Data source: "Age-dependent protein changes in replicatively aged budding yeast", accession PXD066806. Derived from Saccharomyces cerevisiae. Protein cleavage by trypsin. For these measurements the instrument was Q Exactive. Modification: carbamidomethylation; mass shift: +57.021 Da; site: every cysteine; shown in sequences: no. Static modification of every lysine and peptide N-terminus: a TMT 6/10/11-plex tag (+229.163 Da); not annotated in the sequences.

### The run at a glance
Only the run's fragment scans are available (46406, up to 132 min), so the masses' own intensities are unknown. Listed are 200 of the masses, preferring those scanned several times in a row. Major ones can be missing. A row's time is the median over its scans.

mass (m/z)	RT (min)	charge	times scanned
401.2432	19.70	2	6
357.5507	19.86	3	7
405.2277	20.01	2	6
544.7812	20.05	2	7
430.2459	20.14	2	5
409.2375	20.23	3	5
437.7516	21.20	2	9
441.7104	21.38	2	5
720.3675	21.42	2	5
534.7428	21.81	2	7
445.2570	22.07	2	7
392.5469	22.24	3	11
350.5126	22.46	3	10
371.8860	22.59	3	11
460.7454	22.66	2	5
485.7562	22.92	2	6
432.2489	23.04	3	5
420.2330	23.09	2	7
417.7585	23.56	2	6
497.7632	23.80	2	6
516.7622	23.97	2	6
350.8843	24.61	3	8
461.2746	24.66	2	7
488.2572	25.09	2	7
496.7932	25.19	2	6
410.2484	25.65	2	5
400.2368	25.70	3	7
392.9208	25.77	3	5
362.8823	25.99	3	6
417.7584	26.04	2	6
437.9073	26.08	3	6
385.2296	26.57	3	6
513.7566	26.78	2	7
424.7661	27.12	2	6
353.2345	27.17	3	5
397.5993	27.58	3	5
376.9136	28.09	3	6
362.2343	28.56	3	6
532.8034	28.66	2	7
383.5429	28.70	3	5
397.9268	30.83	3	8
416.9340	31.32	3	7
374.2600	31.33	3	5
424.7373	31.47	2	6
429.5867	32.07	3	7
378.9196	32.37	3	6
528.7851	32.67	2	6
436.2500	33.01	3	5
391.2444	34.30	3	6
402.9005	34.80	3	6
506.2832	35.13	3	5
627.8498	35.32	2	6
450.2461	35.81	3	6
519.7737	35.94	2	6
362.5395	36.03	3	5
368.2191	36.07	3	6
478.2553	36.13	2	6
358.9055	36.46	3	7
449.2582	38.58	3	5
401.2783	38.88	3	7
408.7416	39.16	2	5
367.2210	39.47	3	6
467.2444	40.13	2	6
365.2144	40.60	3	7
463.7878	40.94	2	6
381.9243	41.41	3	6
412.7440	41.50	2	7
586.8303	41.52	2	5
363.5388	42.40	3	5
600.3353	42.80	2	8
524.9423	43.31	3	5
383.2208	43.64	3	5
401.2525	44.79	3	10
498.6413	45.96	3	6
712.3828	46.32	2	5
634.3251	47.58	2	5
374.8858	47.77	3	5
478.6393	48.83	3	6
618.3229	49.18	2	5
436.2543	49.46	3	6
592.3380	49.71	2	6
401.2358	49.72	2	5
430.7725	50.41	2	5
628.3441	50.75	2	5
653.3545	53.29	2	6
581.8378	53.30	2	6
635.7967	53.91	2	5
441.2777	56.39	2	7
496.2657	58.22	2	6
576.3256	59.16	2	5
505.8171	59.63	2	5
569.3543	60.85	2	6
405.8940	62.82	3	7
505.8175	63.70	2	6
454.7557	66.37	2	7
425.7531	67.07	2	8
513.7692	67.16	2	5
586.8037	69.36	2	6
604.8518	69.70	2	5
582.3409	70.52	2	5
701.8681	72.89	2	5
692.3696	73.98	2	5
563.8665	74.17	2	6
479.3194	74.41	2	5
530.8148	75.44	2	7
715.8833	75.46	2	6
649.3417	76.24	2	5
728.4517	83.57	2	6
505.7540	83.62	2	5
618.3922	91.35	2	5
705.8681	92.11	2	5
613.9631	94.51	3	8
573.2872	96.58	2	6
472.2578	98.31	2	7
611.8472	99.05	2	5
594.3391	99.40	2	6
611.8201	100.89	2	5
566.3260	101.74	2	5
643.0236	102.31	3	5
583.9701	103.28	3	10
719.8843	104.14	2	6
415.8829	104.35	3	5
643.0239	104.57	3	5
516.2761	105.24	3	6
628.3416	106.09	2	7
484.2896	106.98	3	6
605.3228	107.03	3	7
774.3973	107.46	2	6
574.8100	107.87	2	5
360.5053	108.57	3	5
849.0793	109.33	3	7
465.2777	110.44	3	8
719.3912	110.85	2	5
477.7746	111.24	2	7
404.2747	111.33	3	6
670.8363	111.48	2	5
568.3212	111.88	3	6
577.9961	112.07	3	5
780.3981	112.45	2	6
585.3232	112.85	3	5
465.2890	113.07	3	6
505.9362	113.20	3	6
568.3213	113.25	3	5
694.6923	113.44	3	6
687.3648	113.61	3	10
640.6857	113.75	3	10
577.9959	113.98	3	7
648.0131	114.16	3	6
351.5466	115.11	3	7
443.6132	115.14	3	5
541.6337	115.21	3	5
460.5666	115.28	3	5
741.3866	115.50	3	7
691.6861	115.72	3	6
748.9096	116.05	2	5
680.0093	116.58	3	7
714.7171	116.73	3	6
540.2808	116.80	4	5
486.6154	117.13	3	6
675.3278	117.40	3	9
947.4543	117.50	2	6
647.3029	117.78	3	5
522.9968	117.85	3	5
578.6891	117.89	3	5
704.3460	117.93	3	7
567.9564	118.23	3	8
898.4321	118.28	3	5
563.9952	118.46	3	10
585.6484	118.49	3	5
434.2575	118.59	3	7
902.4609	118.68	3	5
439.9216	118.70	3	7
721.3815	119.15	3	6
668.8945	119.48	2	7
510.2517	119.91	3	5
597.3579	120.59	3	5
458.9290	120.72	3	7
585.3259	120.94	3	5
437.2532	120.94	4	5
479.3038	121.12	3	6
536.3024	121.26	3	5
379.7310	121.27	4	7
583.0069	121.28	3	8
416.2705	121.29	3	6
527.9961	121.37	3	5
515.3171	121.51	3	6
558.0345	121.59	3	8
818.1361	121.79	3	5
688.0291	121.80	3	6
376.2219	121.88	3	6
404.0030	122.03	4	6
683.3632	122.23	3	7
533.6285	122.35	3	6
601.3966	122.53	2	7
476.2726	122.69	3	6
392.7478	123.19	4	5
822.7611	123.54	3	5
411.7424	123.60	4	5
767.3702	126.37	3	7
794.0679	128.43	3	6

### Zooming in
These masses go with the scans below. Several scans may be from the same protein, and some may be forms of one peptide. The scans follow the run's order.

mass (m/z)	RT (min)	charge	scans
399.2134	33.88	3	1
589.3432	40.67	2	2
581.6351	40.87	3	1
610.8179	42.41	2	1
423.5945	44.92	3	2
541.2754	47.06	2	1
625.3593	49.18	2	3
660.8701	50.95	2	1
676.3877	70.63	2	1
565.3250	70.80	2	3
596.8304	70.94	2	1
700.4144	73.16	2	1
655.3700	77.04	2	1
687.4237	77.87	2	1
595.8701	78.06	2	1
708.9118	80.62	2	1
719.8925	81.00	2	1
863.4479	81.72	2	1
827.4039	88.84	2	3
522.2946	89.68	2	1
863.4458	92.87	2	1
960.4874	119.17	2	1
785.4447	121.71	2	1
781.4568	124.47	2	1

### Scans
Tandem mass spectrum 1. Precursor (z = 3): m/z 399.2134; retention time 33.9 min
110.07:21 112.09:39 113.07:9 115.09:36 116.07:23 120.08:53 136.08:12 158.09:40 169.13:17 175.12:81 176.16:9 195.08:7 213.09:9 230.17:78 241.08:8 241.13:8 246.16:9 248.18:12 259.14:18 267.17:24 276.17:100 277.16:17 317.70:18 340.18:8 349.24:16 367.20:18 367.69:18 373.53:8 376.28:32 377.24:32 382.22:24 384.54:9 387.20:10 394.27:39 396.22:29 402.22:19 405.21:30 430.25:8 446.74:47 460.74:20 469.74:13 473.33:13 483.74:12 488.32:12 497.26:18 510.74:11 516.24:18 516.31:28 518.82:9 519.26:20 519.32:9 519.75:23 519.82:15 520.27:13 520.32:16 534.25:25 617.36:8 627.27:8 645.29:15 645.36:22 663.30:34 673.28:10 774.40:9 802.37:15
Suggested sequence: FREEETR [99%]
Source protein: Pentafunctional AROM polypeptide (ARO1, P08566)
Ion assignments: 112.09 is imm(R-NH3) | 120.08 is imm(F) | 158.09 is y1-NH3 | 175.12 is y1 | 230.17 is tag ion | 259.14 is y2-NH3 | 267.17 is b2^2 | 276.17 is y2 | 349.24 is a1 | 377.24 is b1 | 387.20 is y3-H2O | 396.22 is b4^2 | 405.21 is y3 | 460.74 is b5^2 | 516.24 is y4-H2O | 516.31 is b2-NH3 | 534.25 is y4 | 645.29 is y5-H2O | 645.36 is b3-NH3 | 663.30 is y5 | 774.40 is b4-NH3 | 802.37 is y6-NH3

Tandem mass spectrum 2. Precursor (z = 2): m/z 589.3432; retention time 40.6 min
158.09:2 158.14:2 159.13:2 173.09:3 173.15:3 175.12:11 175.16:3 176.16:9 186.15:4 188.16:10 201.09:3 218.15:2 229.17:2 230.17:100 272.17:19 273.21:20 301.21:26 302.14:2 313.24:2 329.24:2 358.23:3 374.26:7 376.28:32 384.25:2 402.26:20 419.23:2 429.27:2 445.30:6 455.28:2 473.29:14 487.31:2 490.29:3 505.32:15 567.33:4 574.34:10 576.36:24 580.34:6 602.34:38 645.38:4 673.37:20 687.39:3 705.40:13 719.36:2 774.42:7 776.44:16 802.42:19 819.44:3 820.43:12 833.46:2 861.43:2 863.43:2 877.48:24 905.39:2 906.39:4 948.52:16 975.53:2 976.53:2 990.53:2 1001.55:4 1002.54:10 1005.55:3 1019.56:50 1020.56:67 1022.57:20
Suggested sequence: ATAEAEK [99%]
Source protein: Protoplast secreted protein 2 (PST2, Q12335)
Ion assignments: 173.09 is internal-TA | 201.09 is internal-AE | 230.17 is tag ion | 273.21 is a1 | 301.21 is b1 | 302.14 is internal-TAE | 374.26 is a2 | 376.28 is y1 | 384.25 is b2-H2O | 402.26 is b2 | 445.30 is a3 | 455.28 is b3-H2O | 473.29 is b3 | 487.31 is y2-H2O | 505.32 is y2 | 574.34 is a4 | 576.36 is y3 | 580.34 is prec-H2O^2 | 602.34 is b4 | 645.38 is a5 | 673.37 is b5 | 687.39 is y4-H2O | 705.40 is y4 | 774.42 is a6 | 776.44 is y5 | 802.42 is b6 | 877.48 is y6

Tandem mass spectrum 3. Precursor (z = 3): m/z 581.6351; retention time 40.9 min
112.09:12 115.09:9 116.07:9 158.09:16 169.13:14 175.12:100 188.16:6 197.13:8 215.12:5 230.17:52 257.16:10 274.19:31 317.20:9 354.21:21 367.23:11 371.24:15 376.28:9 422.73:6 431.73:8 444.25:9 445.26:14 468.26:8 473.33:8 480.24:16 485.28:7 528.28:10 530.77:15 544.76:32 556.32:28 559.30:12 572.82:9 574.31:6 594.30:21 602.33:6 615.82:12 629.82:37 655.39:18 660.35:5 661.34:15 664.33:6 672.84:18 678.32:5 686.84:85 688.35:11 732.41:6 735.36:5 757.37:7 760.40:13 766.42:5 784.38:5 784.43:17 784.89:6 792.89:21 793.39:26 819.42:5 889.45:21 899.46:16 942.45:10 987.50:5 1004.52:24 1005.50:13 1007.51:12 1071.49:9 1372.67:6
Suggested sequence: SQNERDEVANPVR [99%]
Source protein: Pentafunctional AROM polypeptide (ARO1, P08566)
Ion assignments: 112.09 is imm(R-NH3) | 158.09 is y1-NH3 | 169.13 is internal-PV-CO | 175.12 is y1 | 197.13 is internal-PV | 230.17 is tag ion | 257.16 is y2-NH3 | 274.19 is y2 | 317.20 is b1 | 354.21 is y3-NH3 | 371.24 is y3 | 422.73 is b5^2 | 445.26 is b2 | 468.26 is y4-NH3 | 480.24 is b6^2 | 485.28 is y4 | 528.28 is y9^2 | 544.76 is b7^2 | 556.32 is y5 | 559.30 is b3 | 594.30 is b8^2 | 629.82 is b9^2 | 655.39 is y6 | 660.35 is a4 | 678.32 is b10-NH3^2 | 686.84 is b10^2 | 688.35 is b4 | 735.36 is b11^2 | 766.42 is y7-H2O | 784.43 is y7 | 899.46 is y8 | 942.45 is b6-NH3 | 1071.49 is b7-NH3 | 1372.67 is b10

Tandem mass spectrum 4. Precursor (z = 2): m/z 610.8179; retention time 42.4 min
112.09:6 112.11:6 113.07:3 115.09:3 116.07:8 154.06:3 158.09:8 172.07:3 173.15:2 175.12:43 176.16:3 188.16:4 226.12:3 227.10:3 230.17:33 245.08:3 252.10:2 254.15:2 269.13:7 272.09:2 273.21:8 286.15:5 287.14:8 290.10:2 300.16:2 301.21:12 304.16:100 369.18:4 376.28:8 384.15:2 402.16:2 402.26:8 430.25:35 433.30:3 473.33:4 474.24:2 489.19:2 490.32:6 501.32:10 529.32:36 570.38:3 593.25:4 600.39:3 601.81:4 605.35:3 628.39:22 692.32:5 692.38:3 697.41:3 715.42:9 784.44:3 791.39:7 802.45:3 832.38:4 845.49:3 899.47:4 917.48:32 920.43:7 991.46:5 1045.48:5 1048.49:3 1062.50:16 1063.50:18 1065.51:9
Suggested sequence: AEVVSSDER [99%]
Source protein: Pentafunctional AROM polypeptide (ARO1, P08566)
Ion assignments: 112.09 is imm(R-NH3) | 158.09 is y1-NH3 | 175.12 is y1 | 230.17 is tag ion | 245.08 is internal-DE | 272.09 is internal-SSD-H2O | 273.21 is a1 | 286.15 is y2-H2O | 287.14 is y2-NH3 | 290.10 is internal-SSD | 301.21 is b1 | 304.16 is y2 | 402.16 is y3-NH3 | 402.26 is a2 | 430.25 is b2 | 489.19 is y4-NH3 | 501.32 is a3 | 529.32 is b3 | 593.25 is y5 | 600.39 is a4 | 601.81 is prec-H2O^2 | 628.39 is b4 | 692.32 is y6 | 697.41 is b5-H2O | 715.42 is b5 | 784.44 is b6-H2O | 791.39 is y7 | 802.45 is b6 | 899.47 is b7-H2O | 917.48 is b7 | 920.43 is y8

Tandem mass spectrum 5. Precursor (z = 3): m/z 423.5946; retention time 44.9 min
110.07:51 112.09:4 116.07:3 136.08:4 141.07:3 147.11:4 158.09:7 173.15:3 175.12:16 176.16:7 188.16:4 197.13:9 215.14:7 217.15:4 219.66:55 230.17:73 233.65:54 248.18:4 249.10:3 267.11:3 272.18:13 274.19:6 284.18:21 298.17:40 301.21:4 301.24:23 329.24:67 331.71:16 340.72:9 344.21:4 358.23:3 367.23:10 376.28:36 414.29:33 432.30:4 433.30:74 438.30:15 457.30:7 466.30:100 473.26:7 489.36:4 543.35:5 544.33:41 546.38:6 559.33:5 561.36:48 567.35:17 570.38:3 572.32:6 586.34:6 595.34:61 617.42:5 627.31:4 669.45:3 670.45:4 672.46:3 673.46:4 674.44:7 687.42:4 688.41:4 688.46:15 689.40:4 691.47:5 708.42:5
Suggested sequence: VHEIQGK [98%]
Source protein: Protoplast secreted protein 2 (PST2, Q12335)
Ion assignments: 110.07 is imm(H) | 217.15 is y2^2 | 230.17 is tag ion | 233.65 is b2^2 | 249.10 is internal-HE-H2O | 267.11 is internal-HE | 298.17 is b3^2 | 301.24 is a1 | 329.24 is b1 | 376.28 is y1 | 433.30 is y2 | 438.30 is a2 | 466.30 is b2 | 543.35 is y3-H2O | 544.33 is y3-NH3 | 561.36 is y3 | 567.35 is a3 | 595.34 is b3 | 674.44 is y4 | 708.42 is b4

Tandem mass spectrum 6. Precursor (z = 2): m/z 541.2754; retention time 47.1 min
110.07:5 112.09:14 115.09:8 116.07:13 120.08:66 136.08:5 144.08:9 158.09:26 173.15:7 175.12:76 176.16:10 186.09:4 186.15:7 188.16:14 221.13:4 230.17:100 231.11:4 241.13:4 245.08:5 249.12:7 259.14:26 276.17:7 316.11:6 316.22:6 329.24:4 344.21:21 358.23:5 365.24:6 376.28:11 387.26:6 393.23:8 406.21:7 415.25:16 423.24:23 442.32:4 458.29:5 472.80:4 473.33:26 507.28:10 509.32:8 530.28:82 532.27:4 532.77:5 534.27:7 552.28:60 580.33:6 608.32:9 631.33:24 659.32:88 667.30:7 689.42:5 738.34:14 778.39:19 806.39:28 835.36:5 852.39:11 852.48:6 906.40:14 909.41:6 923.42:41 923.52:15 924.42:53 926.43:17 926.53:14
Suggested sequence: NADEFTR [99%]
Source protein: Pentafunctional AROM polypeptide (ARO1, P08566)
Ion assignments: 112.09 is imm(R-NH3) | 120.08 is imm(F) | 158.09 is y1-NH3 | 175.12 is y1 | 221.13 is internal-FT-CO | 230.17 is tag ion | 231.11 is internal-FT-H2O | 245.08 is internal-DE | 249.12 is internal-FT | 259.14 is y2-NH3 | 276.17 is y2 | 316.11 is internal-ADE | 316.22 is a1 | 344.21 is b1 | 387.26 is a2 | 406.21 is y3-NH3 | 415.25 is b2 | 423.24 is y3 | 530.28 is b3 | 532.27 is prec-H2O^2 | 532.77 is prec-NH3^2 | 534.27 is y4-H2O | 552.28 is y4 | 631.33 is a4 | 659.32 is b4 | 667.30 is y5 | 738.34 is y6 | 778.39 is a5 | 806.39 is b5

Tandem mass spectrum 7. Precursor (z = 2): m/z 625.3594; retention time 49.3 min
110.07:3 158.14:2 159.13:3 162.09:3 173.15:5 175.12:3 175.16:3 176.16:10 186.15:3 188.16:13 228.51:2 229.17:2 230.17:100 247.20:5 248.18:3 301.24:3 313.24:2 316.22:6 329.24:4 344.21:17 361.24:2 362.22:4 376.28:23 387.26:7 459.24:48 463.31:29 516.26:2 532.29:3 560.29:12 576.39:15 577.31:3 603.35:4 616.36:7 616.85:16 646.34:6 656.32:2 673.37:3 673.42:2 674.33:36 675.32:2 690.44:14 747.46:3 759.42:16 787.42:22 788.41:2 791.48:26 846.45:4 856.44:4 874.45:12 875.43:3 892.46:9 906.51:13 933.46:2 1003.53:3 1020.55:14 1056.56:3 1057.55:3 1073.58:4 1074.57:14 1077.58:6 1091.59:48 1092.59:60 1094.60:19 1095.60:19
Suggested sequence: NDTNLSK [99%]
Source protein: Pentafunctional AROM polypeptide (ARO1, P08566)
Ion assignments: 230.17 is tag ion | 316.22 is a1 | 344.21 is b1 | 376.28 is y1 | 459.24 is b2 | 463.31 is y2 | 532.29 is a3 | 560.29 is b3 | 576.39 is y3 | 616.36 is prec-H2O^2 | 616.85 is prec-NH3^2 | 646.34 is a4 | 656.32 is b4-H2O | 673.42 is y4-NH3 | 674.33 is b4 | 690.44 is y4 | 759.42 is a5 | 787.42 is b5 | 791.48 is y5 | 846.45 is a6 | 856.44 is b6-H2O | 874.45 is b6 | 906.51 is y6

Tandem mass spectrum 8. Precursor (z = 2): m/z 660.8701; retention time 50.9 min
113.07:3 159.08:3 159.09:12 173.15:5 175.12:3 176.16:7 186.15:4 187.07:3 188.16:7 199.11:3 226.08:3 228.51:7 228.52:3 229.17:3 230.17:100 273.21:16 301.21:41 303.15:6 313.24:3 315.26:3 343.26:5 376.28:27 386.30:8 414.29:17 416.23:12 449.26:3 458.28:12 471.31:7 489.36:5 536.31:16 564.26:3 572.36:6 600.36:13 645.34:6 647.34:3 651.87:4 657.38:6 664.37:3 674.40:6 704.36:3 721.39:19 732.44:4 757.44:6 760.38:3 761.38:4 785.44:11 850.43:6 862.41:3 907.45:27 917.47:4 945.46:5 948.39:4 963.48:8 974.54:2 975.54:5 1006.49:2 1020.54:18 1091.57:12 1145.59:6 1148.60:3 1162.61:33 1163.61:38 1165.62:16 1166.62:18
Suggested sequence: ALGEGQCK [99%]
Source protein: Pentafunctional AROM polypeptide (ARO1, P08566)
Ion assignments: 230.17 is tag ion | 273.21 is a1 | 301.21 is b1 | 376.28 is y1 | 386.30 is a2 | 414.29 is b2 | 471.31 is b3 | 536.31 is y2 | 572.36 is a4 | 600.36 is b4 | 647.34 is y3-NH3 | 651.87 is prec-H2O^2 | 657.38 is b5 | 664.37 is y3 | 704.36 is y4-NH3 | 721.39 is y4 | 757.44 is a6 | 785.44 is b6 | 850.43 is y5 | 907.45 is y6 | 917.47 is a7 | 945.46 is b7 | 1020.54 is y7

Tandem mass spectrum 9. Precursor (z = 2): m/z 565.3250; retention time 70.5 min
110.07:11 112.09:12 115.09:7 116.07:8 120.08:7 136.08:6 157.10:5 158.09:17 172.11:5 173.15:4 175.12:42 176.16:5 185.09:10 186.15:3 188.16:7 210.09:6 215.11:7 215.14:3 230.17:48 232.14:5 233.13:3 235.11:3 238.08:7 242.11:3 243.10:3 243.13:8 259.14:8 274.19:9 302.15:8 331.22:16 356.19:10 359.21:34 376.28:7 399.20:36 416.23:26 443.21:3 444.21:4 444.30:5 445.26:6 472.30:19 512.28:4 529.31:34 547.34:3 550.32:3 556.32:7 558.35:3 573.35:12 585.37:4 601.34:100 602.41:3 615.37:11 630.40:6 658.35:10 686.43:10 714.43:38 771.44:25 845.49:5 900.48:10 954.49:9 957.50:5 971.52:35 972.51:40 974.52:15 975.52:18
Suggested sequence: EIEIPSGR [99%]
Source protein: Pentafunctional AROM polypeptide (ARO1, P08566)
Ion assignments: 112.09 is imm(R-NH3) | 157.10 is internal-PS-CO | 158.09 is y1-NH3 | 175.12 is y1 | 185.09 is internal-PS | 215.11 is y2-NH3 | 215.14 is internal-IE-CO | 230.17 is tag ion | 232.14 is y2 | 242.11 is internal-PSG | 243.13 is internal-IE | 302.15 is y3-NH3 | 331.22 is a1 | 359.21 is b1 | 399.20 is y4-NH3 | 416.23 is y4 | 444.30 is a2 | 472.30 is b2 | 512.28 is y5-NH3 | 529.31 is y5 | 556.32 is prec-H2O^2 | 573.35 is a3 | 601.34 is b3 | 658.35 is y6 | 686.43 is a4 | 714.43 is b4 | 771.44 is y7

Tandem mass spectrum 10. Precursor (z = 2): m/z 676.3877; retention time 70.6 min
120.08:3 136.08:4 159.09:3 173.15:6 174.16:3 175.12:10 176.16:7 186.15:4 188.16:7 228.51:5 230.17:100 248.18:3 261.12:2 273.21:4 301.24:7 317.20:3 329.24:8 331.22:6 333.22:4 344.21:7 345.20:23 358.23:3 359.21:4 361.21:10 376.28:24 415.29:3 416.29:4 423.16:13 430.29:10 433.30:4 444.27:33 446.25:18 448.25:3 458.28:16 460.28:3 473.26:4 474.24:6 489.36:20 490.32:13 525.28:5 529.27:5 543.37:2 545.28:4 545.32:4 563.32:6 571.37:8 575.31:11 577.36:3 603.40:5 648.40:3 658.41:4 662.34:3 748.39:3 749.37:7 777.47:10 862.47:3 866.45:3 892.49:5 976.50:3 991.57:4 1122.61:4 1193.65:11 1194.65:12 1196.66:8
Suggested sequence: MVDSSIGGK [99%]
Source protein: Pentafunctional AROM polypeptide (ARO1, P08566)
Ion assignments: 230.17 is tag ion | 333.22 is a1 | 361.21 is b1 | 376.28 is y1 | 415.29 is y2-H2O | 433.30 is y2 | 460.28 is b2 | 490.32 is y3 | 575.31 is b3 | 603.40 is y4 | 662.34 is b4 | 749.37 is b5 | 777.47 is y6 | 892.49 is y7 | 976.50 is b8 | 991.57 is y8

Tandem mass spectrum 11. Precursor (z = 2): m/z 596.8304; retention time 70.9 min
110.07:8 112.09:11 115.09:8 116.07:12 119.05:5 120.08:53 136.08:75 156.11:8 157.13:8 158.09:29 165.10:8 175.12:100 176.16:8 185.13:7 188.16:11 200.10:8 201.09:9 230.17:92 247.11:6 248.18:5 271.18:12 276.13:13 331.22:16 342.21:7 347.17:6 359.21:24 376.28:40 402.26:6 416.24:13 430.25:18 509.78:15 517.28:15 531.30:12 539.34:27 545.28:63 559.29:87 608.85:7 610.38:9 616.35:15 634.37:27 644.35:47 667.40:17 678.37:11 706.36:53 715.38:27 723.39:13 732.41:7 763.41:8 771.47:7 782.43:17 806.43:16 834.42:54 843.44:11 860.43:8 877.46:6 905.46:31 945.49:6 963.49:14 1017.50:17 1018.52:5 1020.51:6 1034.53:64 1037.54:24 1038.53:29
Suggested sequence: EAEFQALR [99%]
Source protein: Pentafunctional AROM polypeptide (ARO1, P08566)
Ion assignments: 112.09 is imm(R-NH3) | 120.08 is imm(F) | 158.09 is y1-NH3 | 175.12 is y1 | 230.17 is tag ion | 271.18 is y2-NH3 | 331.22 is a1 | 342.21 is y3-NH3 | 347.17 is internal-FQA | 359.21 is b1 | 402.26 is a2 | 430.25 is b2 | 531.30 is a3 | 559.29 is b3 | 634.37 is y5 | 678.37 is a4 | 706.36 is b4 | 763.41 is y6 | 806.43 is a5 | 834.42 is b5 | 877.46 is a6 | 905.46 is b6

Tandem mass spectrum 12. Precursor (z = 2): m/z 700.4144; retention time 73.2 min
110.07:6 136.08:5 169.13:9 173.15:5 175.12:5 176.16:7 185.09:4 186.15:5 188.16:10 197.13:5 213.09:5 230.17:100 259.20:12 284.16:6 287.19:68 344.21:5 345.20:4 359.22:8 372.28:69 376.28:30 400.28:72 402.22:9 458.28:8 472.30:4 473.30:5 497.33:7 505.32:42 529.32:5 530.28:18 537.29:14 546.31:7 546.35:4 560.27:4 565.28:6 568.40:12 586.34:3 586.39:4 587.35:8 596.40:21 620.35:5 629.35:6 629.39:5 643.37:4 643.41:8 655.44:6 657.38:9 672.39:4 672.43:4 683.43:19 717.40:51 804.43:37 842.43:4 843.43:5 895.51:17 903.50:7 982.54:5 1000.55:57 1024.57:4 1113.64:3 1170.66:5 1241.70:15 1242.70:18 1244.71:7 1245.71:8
Suggested sequence: GLPVSPDEK [99%]
Source protein: Pentafunctional AROM polypeptide (ARO1, P08566)
Ion assignments: 169.13 is internal-PV-CO | 185.09 is internal-SP | 197.13 is internal-PV | 213.09 is internal-PD | 230.17 is tag ion | 259.20 is a1 | 284.16 is internal-PVS | 287.19 is b1 | 372.28 is a2 | 376.28 is y1 | 400.28 is b2 | 497.33 is b3 | 505.32 is y2 | 568.40 is a4 | 596.40 is b4 | 620.35 is y3 | 655.44 is a5 | 683.43 is b5 | 717.40 is y4 | 804.43 is y5 | 895.51 is b7 | 903.50 is y6 | 982.54 is y7-H2O | 1000.55 is y7 | 1113.64 is y8

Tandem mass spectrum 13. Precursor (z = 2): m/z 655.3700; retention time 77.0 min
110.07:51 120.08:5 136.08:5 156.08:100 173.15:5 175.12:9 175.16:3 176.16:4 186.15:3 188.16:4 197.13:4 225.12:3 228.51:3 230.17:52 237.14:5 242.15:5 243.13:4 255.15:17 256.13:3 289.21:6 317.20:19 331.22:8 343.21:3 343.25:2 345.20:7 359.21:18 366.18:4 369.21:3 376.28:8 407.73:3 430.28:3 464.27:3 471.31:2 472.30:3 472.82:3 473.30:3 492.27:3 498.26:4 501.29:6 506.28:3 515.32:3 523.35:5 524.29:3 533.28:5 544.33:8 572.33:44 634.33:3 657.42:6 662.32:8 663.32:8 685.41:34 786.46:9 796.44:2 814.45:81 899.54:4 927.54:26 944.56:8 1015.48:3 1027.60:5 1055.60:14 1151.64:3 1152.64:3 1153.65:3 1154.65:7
Suggested sequence: SPSALELQVH [99%]
Source protein: Protoplast secreted protein 2 (PST2, Q12335)
Ion assignments: 110.07 is imm(H) | 156.08 is y1 | 225.12 is internal-LE-H2O | 230.17 is tag ion | 237.14 is y2-H2O | 242.15 is internal-LQ | 243.13 is internal-LE | 255.15 is y2 | 256.13 is internal-PSA | 289.21 is a1 | 317.20 is b1 | 366.18 is y3-NH3 | 369.21 is internal-PSAL | 473.30 is a3 | 498.26 is internal-PSALE | 501.29 is b3 | 544.33 is a4 | 572.33 is b4 | 657.42 is a5 | 685.41 is b5 | 786.46 is a6 | 796.44 is b6-H2O | 814.45 is b6 | 899.54 is a7 | 927.54 is b7 | 1027.60 is a8 | 1055.60 is b8

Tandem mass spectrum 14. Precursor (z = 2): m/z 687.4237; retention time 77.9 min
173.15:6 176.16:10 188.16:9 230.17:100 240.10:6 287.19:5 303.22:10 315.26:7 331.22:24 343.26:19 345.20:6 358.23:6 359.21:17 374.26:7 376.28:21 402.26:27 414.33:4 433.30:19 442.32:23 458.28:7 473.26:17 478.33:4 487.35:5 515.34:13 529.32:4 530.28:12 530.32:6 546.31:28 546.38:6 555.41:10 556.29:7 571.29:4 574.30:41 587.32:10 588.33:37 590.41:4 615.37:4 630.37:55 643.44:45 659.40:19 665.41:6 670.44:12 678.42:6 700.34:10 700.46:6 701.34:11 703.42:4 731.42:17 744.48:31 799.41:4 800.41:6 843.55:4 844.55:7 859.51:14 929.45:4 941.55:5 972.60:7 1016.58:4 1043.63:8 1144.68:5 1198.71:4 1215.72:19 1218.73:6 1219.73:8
Suggested sequence: TAIDTPLGK [99%]
Source protein: Pentafunctional AROM polypeptide (ARO1, P08566)
Ion assignments: 230.17 is tag ion | 303.22 is a1 | 331.22 is b1 | 374.26 is a2 | 376.28 is y1 | 402.26 is b2 | 433.30 is y2 | 487.35 is a3 | 515.34 is b3 | 546.38 is y3 | 630.37 is b4 | 643.44 is y4 | 678.42 is prec-H2O^2 | 703.42 is a5 | 731.42 is b5 | 744.48 is y5 | 859.51 is y6 | 941.55 is b7 | 972.60 is y7 | 1043.63 is y8

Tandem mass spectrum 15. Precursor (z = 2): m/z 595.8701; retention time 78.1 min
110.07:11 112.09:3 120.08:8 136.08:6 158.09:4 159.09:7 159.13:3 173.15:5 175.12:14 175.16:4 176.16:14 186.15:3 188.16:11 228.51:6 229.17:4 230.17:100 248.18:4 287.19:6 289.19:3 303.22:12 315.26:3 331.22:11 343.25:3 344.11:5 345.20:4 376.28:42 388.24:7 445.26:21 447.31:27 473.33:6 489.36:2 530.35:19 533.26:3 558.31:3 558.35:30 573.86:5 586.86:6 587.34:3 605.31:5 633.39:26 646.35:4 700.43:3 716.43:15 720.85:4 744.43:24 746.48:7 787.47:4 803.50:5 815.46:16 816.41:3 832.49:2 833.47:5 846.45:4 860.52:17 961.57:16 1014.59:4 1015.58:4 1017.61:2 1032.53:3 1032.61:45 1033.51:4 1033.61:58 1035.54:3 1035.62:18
Suggested sequence: TGGLWAK [99%]
Source protein: Protoplast secreted protein 2 (PST2, Q12335) (or a close relative)
Ion assignments: 159.09 is imm(W) | 230.17 is tag ion | 303.22 is a1 | 331.22 is b1 | 376.28 is y1 | 388.24 is b2 | 445.26 is b3 | 447.31 is y2 | 530.35 is a4 | 558.35 is b4 | 586.86 is prec-H2O^2 | 633.39 is y3 | 716.43 is a5 | 744.43 is b5 | 746.48 is y4 | 787.47 is a6 | 803.50 is y5 | 815.46 is b6 | 860.52 is y6

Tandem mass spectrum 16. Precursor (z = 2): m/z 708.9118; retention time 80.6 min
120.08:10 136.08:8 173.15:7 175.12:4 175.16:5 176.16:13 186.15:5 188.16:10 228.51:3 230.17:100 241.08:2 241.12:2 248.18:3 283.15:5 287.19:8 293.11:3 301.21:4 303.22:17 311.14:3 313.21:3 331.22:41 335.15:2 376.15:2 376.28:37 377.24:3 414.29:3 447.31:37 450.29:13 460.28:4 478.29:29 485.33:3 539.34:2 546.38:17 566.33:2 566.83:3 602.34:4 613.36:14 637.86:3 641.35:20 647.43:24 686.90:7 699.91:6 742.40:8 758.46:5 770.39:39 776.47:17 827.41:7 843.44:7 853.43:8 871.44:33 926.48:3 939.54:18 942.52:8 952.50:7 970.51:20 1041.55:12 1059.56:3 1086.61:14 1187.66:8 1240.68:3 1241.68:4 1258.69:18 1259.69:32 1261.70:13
Suggested sequence: TFYETVAK [99%]
Source protein: Protoplast secreted protein 2 (PST2, Q12335)
Ion assignments: 120.08 is imm(F) | 136.08 is imm(Y) | 230.17 is tag ion | 283.15 is internal-FY-CO | 293.11 is internal-YE | 303.22 is a1 | 311.14 is internal-FY | 331.22 is b1 | 376.28 is y1 | 447.31 is y2 | 450.29 is a2 | 460.28 is b2-H2O | 478.29 is b2 | 546.38 is y3 | 613.36 is a3 | 641.35 is b3 | 647.43 is y4 | 699.91 is prec-H2O^2 | 742.40 is a4 | 758.46 is y5-H2O | 770.39 is b4 | 776.47 is y5 | 843.44 is a5 | 853.43 is b5-H2O | 871.44 is b5 | 939.54 is y6 | 942.52 is a6 | 952.50 is b6-H2O | 970.51 is b6 | 1041.55 is b7 | 1086.61 is y7

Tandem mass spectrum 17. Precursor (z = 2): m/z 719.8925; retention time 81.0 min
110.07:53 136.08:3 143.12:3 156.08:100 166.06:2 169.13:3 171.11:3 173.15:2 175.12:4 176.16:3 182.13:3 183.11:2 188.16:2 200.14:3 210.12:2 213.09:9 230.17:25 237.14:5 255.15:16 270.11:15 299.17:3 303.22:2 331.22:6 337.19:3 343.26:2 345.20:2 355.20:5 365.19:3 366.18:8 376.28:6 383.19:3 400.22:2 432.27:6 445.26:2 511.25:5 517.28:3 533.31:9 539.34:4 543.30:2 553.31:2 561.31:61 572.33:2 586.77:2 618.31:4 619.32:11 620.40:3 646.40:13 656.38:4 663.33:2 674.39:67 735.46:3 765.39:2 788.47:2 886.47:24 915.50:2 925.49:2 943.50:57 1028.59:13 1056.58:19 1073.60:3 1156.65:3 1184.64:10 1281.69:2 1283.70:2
Suggested sequence: TTELPDGIQVH [99%]
Source protein: Pentafunctional AROM polypeptide (ARO1, P08566)
Ion assignments: 110.07 is imm(H) | 143.12 is internal-GI-CO | 156.08 is y1 | 171.11 is internal-GI | 213.09 is internal-PD | 230.17 is tag ion | 237.14 is y2-H2O | 255.15 is y2 | 270.11 is internal-PDG | 299.17 is internal-GIQ | 303.22 is a1 | 331.22 is b1 | 365.19 is y3-H2O | 366.18 is y3-NH3 | 383.19 is internal-LPDG | 432.27 is b2 | 511.25 is internal-PDGIQ | 533.31 is a3 | 543.30 is b3-H2O | 553.31 is y5 | 561.31 is b3 | 646.40 is a4 | 656.38 is b4-H2O | 674.39 is b4 | 765.39 is y7 | 886.47 is b6 | 915.50 is a7 | 925.49 is b7-H2O | 943.50 is b7 | 1028.59 is a8 | 1056.58 is b8 | 1156.65 is a9 | 1184.64 is b9 | 1283.70 is b10

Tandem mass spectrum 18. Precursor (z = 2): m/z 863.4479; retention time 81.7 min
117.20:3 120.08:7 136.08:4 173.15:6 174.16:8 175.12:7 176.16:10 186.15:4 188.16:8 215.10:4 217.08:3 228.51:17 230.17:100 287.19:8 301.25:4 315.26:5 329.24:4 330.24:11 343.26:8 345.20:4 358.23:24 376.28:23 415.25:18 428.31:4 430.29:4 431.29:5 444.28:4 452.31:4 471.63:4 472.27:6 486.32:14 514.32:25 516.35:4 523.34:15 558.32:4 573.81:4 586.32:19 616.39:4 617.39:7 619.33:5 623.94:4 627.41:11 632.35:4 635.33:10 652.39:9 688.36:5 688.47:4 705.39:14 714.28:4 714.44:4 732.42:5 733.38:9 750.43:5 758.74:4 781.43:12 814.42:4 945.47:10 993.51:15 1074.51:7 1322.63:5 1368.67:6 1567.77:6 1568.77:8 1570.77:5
Suggested sequence: QGGNFPDEEFK [99%]
Source protein: Pentafunctional AROM polypeptide (ARO1, P08566)
Ion assignments: 120.08 is imm(F) | 230.17 is tag ion | 330.24 is a1 | 358.23 is b1 | 376.28 is y1 | 415.25 is b2 | 444.28 is a3 | 472.27 is b3 | 523.34 is y2 | 558.32 is a4 | 586.32 is b4 | 652.39 is y3 | 705.39 is a5 | 733.38 is b5 | 781.43 is y4 | 945.47 is b7 | 993.51 is y6 | 1074.51 is b8 | 1368.67 is y10

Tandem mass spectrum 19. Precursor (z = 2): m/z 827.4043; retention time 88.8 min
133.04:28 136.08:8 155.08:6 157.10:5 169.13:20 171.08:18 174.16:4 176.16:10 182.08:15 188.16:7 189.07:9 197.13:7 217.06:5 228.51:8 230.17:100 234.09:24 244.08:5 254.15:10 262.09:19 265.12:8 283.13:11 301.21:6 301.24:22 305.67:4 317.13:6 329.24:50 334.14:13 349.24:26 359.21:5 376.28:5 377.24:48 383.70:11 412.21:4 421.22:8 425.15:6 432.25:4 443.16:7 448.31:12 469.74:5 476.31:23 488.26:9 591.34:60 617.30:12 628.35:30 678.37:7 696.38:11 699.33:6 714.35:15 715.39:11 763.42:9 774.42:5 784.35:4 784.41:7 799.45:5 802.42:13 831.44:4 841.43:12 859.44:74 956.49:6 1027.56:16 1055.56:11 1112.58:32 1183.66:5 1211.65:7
Suggested sequence: VPSDSSGPVGVCTY [99%]
Source protein: Pentafunctional AROM polypeptide (ARO1, P08566)
Ion assignments: 133.04 is imm(C(cam)) | 136.08 is imm(Y) | 182.08 is y1 | 230.17 is tag ion | 254.15 is internal-GPV | 265.12 is y2-H2O | 283.13 is y2 | 301.24 is a1 | 317.13 is internal-GVC | 329.24 is b1 | 425.15 is y3-H2O | 443.16 is y3 | 628.35 is b4 | 715.39 is b5 | 774.42 is a6 | 784.41 is b6-H2O | 802.42 is b6 | 831.44 is a7 | 841.43 is b7-H2O | 859.44 is b7 | 956.49 is b8 | 1027.56 is a9 | 1055.56 is b9 | 1112.58 is b10 | 1183.66 is a11 | 1211.65 is b11

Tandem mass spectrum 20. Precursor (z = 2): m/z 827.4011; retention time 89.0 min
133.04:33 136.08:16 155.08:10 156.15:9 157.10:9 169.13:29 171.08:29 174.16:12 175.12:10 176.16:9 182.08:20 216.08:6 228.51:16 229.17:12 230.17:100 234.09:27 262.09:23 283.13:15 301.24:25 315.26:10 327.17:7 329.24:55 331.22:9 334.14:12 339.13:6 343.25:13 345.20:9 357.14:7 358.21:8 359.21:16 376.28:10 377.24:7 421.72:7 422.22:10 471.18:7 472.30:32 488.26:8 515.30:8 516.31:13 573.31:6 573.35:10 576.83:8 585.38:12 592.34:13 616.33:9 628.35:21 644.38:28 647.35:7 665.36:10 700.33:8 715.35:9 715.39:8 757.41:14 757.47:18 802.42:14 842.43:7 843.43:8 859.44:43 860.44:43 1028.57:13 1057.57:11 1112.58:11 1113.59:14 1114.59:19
The same precursor as scan 19 and at about the same time. Recurring here: that scan's b1, b4, b6, b7, b10, y1 and y2.
Suggested sequence: VPSDSSGPVGVCTY [99%]
Source protein: Pentafunctional AROM polypeptide (ARO1, P08566)
Ion assignments: 133.04 is imm(C(cam)) | 136.08 is imm(Y) | 182.08 is y1 | 230.17 is tag ion | 283.13 is y2 | 301.24 is a1 | 329.24 is b1 | 628.35 is b4 | 802.42 is b6 | 859.44 is b7 | 860.44 is b7 iso1 | 1112.58 is b10 | 1113.59 is b10 iso1 | 1114.59 is b10 iso2

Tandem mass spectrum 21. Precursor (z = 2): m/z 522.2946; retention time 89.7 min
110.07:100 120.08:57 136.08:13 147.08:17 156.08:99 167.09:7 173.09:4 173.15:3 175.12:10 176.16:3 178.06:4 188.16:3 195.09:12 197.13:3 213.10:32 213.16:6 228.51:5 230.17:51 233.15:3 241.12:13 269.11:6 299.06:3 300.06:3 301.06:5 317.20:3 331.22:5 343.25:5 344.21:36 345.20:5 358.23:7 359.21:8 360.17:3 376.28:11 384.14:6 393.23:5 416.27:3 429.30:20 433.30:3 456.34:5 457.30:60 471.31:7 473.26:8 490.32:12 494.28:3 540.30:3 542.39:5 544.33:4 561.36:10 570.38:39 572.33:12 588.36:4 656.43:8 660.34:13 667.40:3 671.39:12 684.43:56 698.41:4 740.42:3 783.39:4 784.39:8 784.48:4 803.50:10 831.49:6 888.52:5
Suggested sequence: NLLNFGH [98%]
Source protein: Pentafunctional AROM polypeptide (ARO1, P08566)
Ion assignments: 110.07 is imm(H) | 120.08 is imm(F) | 156.08 is y1 | 195.09 is y2-H2O | 213.10 is y2 | 230.17 is tag ion | 344.21 is b1 | 360.17 is y3 | 429.30 is a2 | 457.30 is b2 | 542.39 is a3 | 570.38 is b3 | 656.43 is a4 | 667.40 is b4-NH3 | 684.43 is b4 | 803.50 is a5 | 831.49 is b5 | 888.52 is b6

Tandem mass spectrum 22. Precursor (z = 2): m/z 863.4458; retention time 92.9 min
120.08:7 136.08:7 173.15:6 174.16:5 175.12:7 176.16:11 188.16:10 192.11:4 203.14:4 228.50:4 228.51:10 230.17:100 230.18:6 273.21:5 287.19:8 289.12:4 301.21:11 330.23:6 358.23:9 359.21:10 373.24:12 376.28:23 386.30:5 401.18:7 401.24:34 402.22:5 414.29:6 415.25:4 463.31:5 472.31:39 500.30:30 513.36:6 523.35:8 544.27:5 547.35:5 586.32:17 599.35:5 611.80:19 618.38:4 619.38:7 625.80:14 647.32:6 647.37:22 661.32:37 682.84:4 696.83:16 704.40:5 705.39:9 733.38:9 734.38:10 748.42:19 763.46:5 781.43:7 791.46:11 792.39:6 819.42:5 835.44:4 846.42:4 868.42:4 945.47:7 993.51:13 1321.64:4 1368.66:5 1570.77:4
Same precursor as scan 18, but 11 min later. Recurring here: that scan's b4, b5, b7, y1, y2, y4, y6 and y10.
Suggested sequence: QGGNFPDEEFK [99%]
Source protein: Pentafunctional AROM polypeptide (ARO1, P08566)
Ion assignments: 120.08 is imm(F) | 230.17 is tag ion | 330.23 is a1 | 358.23 is b1 | 376.28 is y1 | 415.25 is b2 | 523.35 is y2 | 586.32 is b4 | 647.32 is y9-H2O^2 | 705.39 is a5 | 733.38 is b5 | 781.43 is y4 | 945.47 is b7 | 993.51 is y6 | 1368.66 is y10

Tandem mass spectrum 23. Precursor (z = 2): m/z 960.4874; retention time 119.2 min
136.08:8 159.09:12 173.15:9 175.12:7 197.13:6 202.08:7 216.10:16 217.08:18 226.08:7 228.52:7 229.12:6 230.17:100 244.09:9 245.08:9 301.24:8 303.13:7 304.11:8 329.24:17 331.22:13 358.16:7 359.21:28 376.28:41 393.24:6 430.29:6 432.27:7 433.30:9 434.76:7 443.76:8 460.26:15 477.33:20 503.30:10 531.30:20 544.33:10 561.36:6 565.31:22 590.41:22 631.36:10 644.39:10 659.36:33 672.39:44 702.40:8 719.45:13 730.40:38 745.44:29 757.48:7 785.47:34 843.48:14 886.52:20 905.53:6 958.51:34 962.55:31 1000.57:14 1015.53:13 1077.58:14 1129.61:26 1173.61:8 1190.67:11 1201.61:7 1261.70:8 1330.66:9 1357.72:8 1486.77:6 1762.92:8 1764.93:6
Suggested sequence: VTNQLTNEIDEISNT [99%]
Source protein: Pentafunctional AROM polypeptide (ARO1, P08566)
Ion assignments: 216.10 is y2-H2O | 217.08 is y2-NH3 | 230.17 is tag ion | 301.24 is a1 | 303.13 is y3-H2O | 304.11 is y3-NH3 | 329.24 is b1 | 358.16 is internal-EID | 430.29 is b2 | 544.33 is b3 | 644.39 is a4 | 672.39 is b4 | 757.48 is a5 | 785.47 is b5 | 886.52 is b6 | 1000.57 is b7 | 1129.61 is b8 | 1357.72 is b10 | 1486.77 is b11

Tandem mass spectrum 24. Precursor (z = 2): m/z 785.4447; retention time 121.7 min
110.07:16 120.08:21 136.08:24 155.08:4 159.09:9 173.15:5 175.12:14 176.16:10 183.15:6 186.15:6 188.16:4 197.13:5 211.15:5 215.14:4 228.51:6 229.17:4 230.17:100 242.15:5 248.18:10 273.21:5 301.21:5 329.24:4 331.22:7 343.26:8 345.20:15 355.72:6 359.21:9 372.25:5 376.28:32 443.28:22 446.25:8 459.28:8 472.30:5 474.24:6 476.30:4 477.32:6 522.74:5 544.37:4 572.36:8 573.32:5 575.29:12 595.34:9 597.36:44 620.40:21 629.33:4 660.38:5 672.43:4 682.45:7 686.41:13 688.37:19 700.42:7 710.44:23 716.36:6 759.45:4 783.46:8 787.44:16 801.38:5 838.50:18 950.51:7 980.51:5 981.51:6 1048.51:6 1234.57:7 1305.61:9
Suggested sequence: DETLVYPFK [99%]
Source protein: Pentafunctional AROM polypeptide (ARO1, P08566)
Ion assignments: 120.08 is imm(F) | 136.08 is imm(Y) | 230.17 is tag ion | 345.20 is b1 | 376.28 is y1 | 446.25 is a2 | 474.24 is b2 | 575.29 is b3 | 620.40 is y3 | 660.38 is a4 | 688.37 is b4 | 759.45 is a5 | 783.46 is y4 | 787.44 is b5 | 950.51 is b6

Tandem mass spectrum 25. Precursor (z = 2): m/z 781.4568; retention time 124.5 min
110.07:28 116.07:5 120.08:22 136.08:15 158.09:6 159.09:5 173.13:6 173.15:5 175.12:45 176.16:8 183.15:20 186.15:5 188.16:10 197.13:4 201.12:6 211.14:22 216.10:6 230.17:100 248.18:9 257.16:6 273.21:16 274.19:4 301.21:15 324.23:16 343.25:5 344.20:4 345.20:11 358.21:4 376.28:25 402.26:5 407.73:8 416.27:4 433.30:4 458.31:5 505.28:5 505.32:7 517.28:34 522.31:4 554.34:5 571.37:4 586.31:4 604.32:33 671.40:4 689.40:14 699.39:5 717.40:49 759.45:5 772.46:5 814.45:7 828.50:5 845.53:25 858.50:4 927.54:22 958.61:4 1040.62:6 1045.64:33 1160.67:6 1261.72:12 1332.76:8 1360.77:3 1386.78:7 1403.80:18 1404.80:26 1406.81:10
Suggested sequence: ATDSIPIIFTVR [99%]
Source protein: Pentafunctional AROM polypeptide (ARO1, P08566)
Ion assignments: 120.08 is imm(F) | 158.09 is y1-NH3 | 173.13 is internal-SI-CO | 175.12 is y1 | 183.15 is internal-IP-CO | 201.12 is internal-SI | 211.14 is internal-IP | 230.17 is tag ion | 257.16 is y2-NH3 | 273.21 is a1 | 274.19 is y2 | 301.21 is b1 | 324.23 is internal-IPI | 358.21 is y3-NH3 | 402.26 is b2 | 505.28 is y4-NH3 | 517.28 is b3 | 522.31 is y4 | 586.31 is b4-H2O | 604.32 is b4 | 689.40 is a5 | 699.39 is b5-H2O | 717.40 is b5 | 772.46 is prec-H2O^2 | 814.45 is b6 | 828.50 is y7-NH3 | 845.53 is y7 | 927.54 is b7 | 958.61 is y8 | 1040.62 is b8 | 1045.64 is y9 | 1160.67 is y10 | 1261.72 is y11

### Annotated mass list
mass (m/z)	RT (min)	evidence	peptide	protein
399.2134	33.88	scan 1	FREEETR	ARO1
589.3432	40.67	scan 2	ATAEAEK	PST2
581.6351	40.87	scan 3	SQNERDEVANPVR	ARO1
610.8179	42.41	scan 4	AEVVSSDER	ARO1
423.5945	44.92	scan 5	VHEIQGK	PST2
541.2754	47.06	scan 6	NADEFTR	ARO1
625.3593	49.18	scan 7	NDTNLSK	ARO1
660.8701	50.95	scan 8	ALGEGQCK	ARO1
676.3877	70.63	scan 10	MVDSSIGGK	ARO1
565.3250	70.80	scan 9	EIEIPSGR	ARO1
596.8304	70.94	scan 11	EAEFQALR	ARO1
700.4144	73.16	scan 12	GLPVSPDEK	ARO1
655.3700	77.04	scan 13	SPSALELQVH	PST2
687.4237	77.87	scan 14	TAIDTPLGK	ARO1
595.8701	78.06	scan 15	TGGLWAK	PST2 (or a close relative)
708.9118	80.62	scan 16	TFYETVAK	PST2
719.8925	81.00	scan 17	TTELPDGIQVH	ARO1
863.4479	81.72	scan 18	QGGNFPDEEFK	ARO1
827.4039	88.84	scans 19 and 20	VPSDSSGPVGVCTY	ARO1
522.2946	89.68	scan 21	NLLNFGH	ARO1
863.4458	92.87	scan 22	QGGNFPDEEFK	ARO1
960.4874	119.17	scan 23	VTNQLTNEIDEISNT	ARO1
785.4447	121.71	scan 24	DETLVYPFK	ARO1
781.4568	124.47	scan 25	ATDSIPIIFTVR	ARO1

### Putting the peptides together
- Scans 1, 3, 4, 6, 7, 8, 9, 10, 11, 12, 14, 17, 18, 19, 20, 21, 22, 23, 24 and 25: 18 peptides of Pentafunctional AROM polypeptide (ARO1, P08566). These scans cover residues 42-48, 139-156, 198-204, 224-238, 259-267, 273-279, 332-340, 401-409, 436-443, 784-794, 804-817, 835-847, 944-950, 1046-1053, 1068-1075, 1128-1139 and 1143-1153 of its 1588 residues.
- Scans 2, 5, 13, 15 and 16: 5 peptides of Protoplast secreted protein 2 (PST2, Q12335). These scans cover residues 17-23, 94-100 and 175-197 of its 198 residues. 1 of the peptides could also come from a close relative.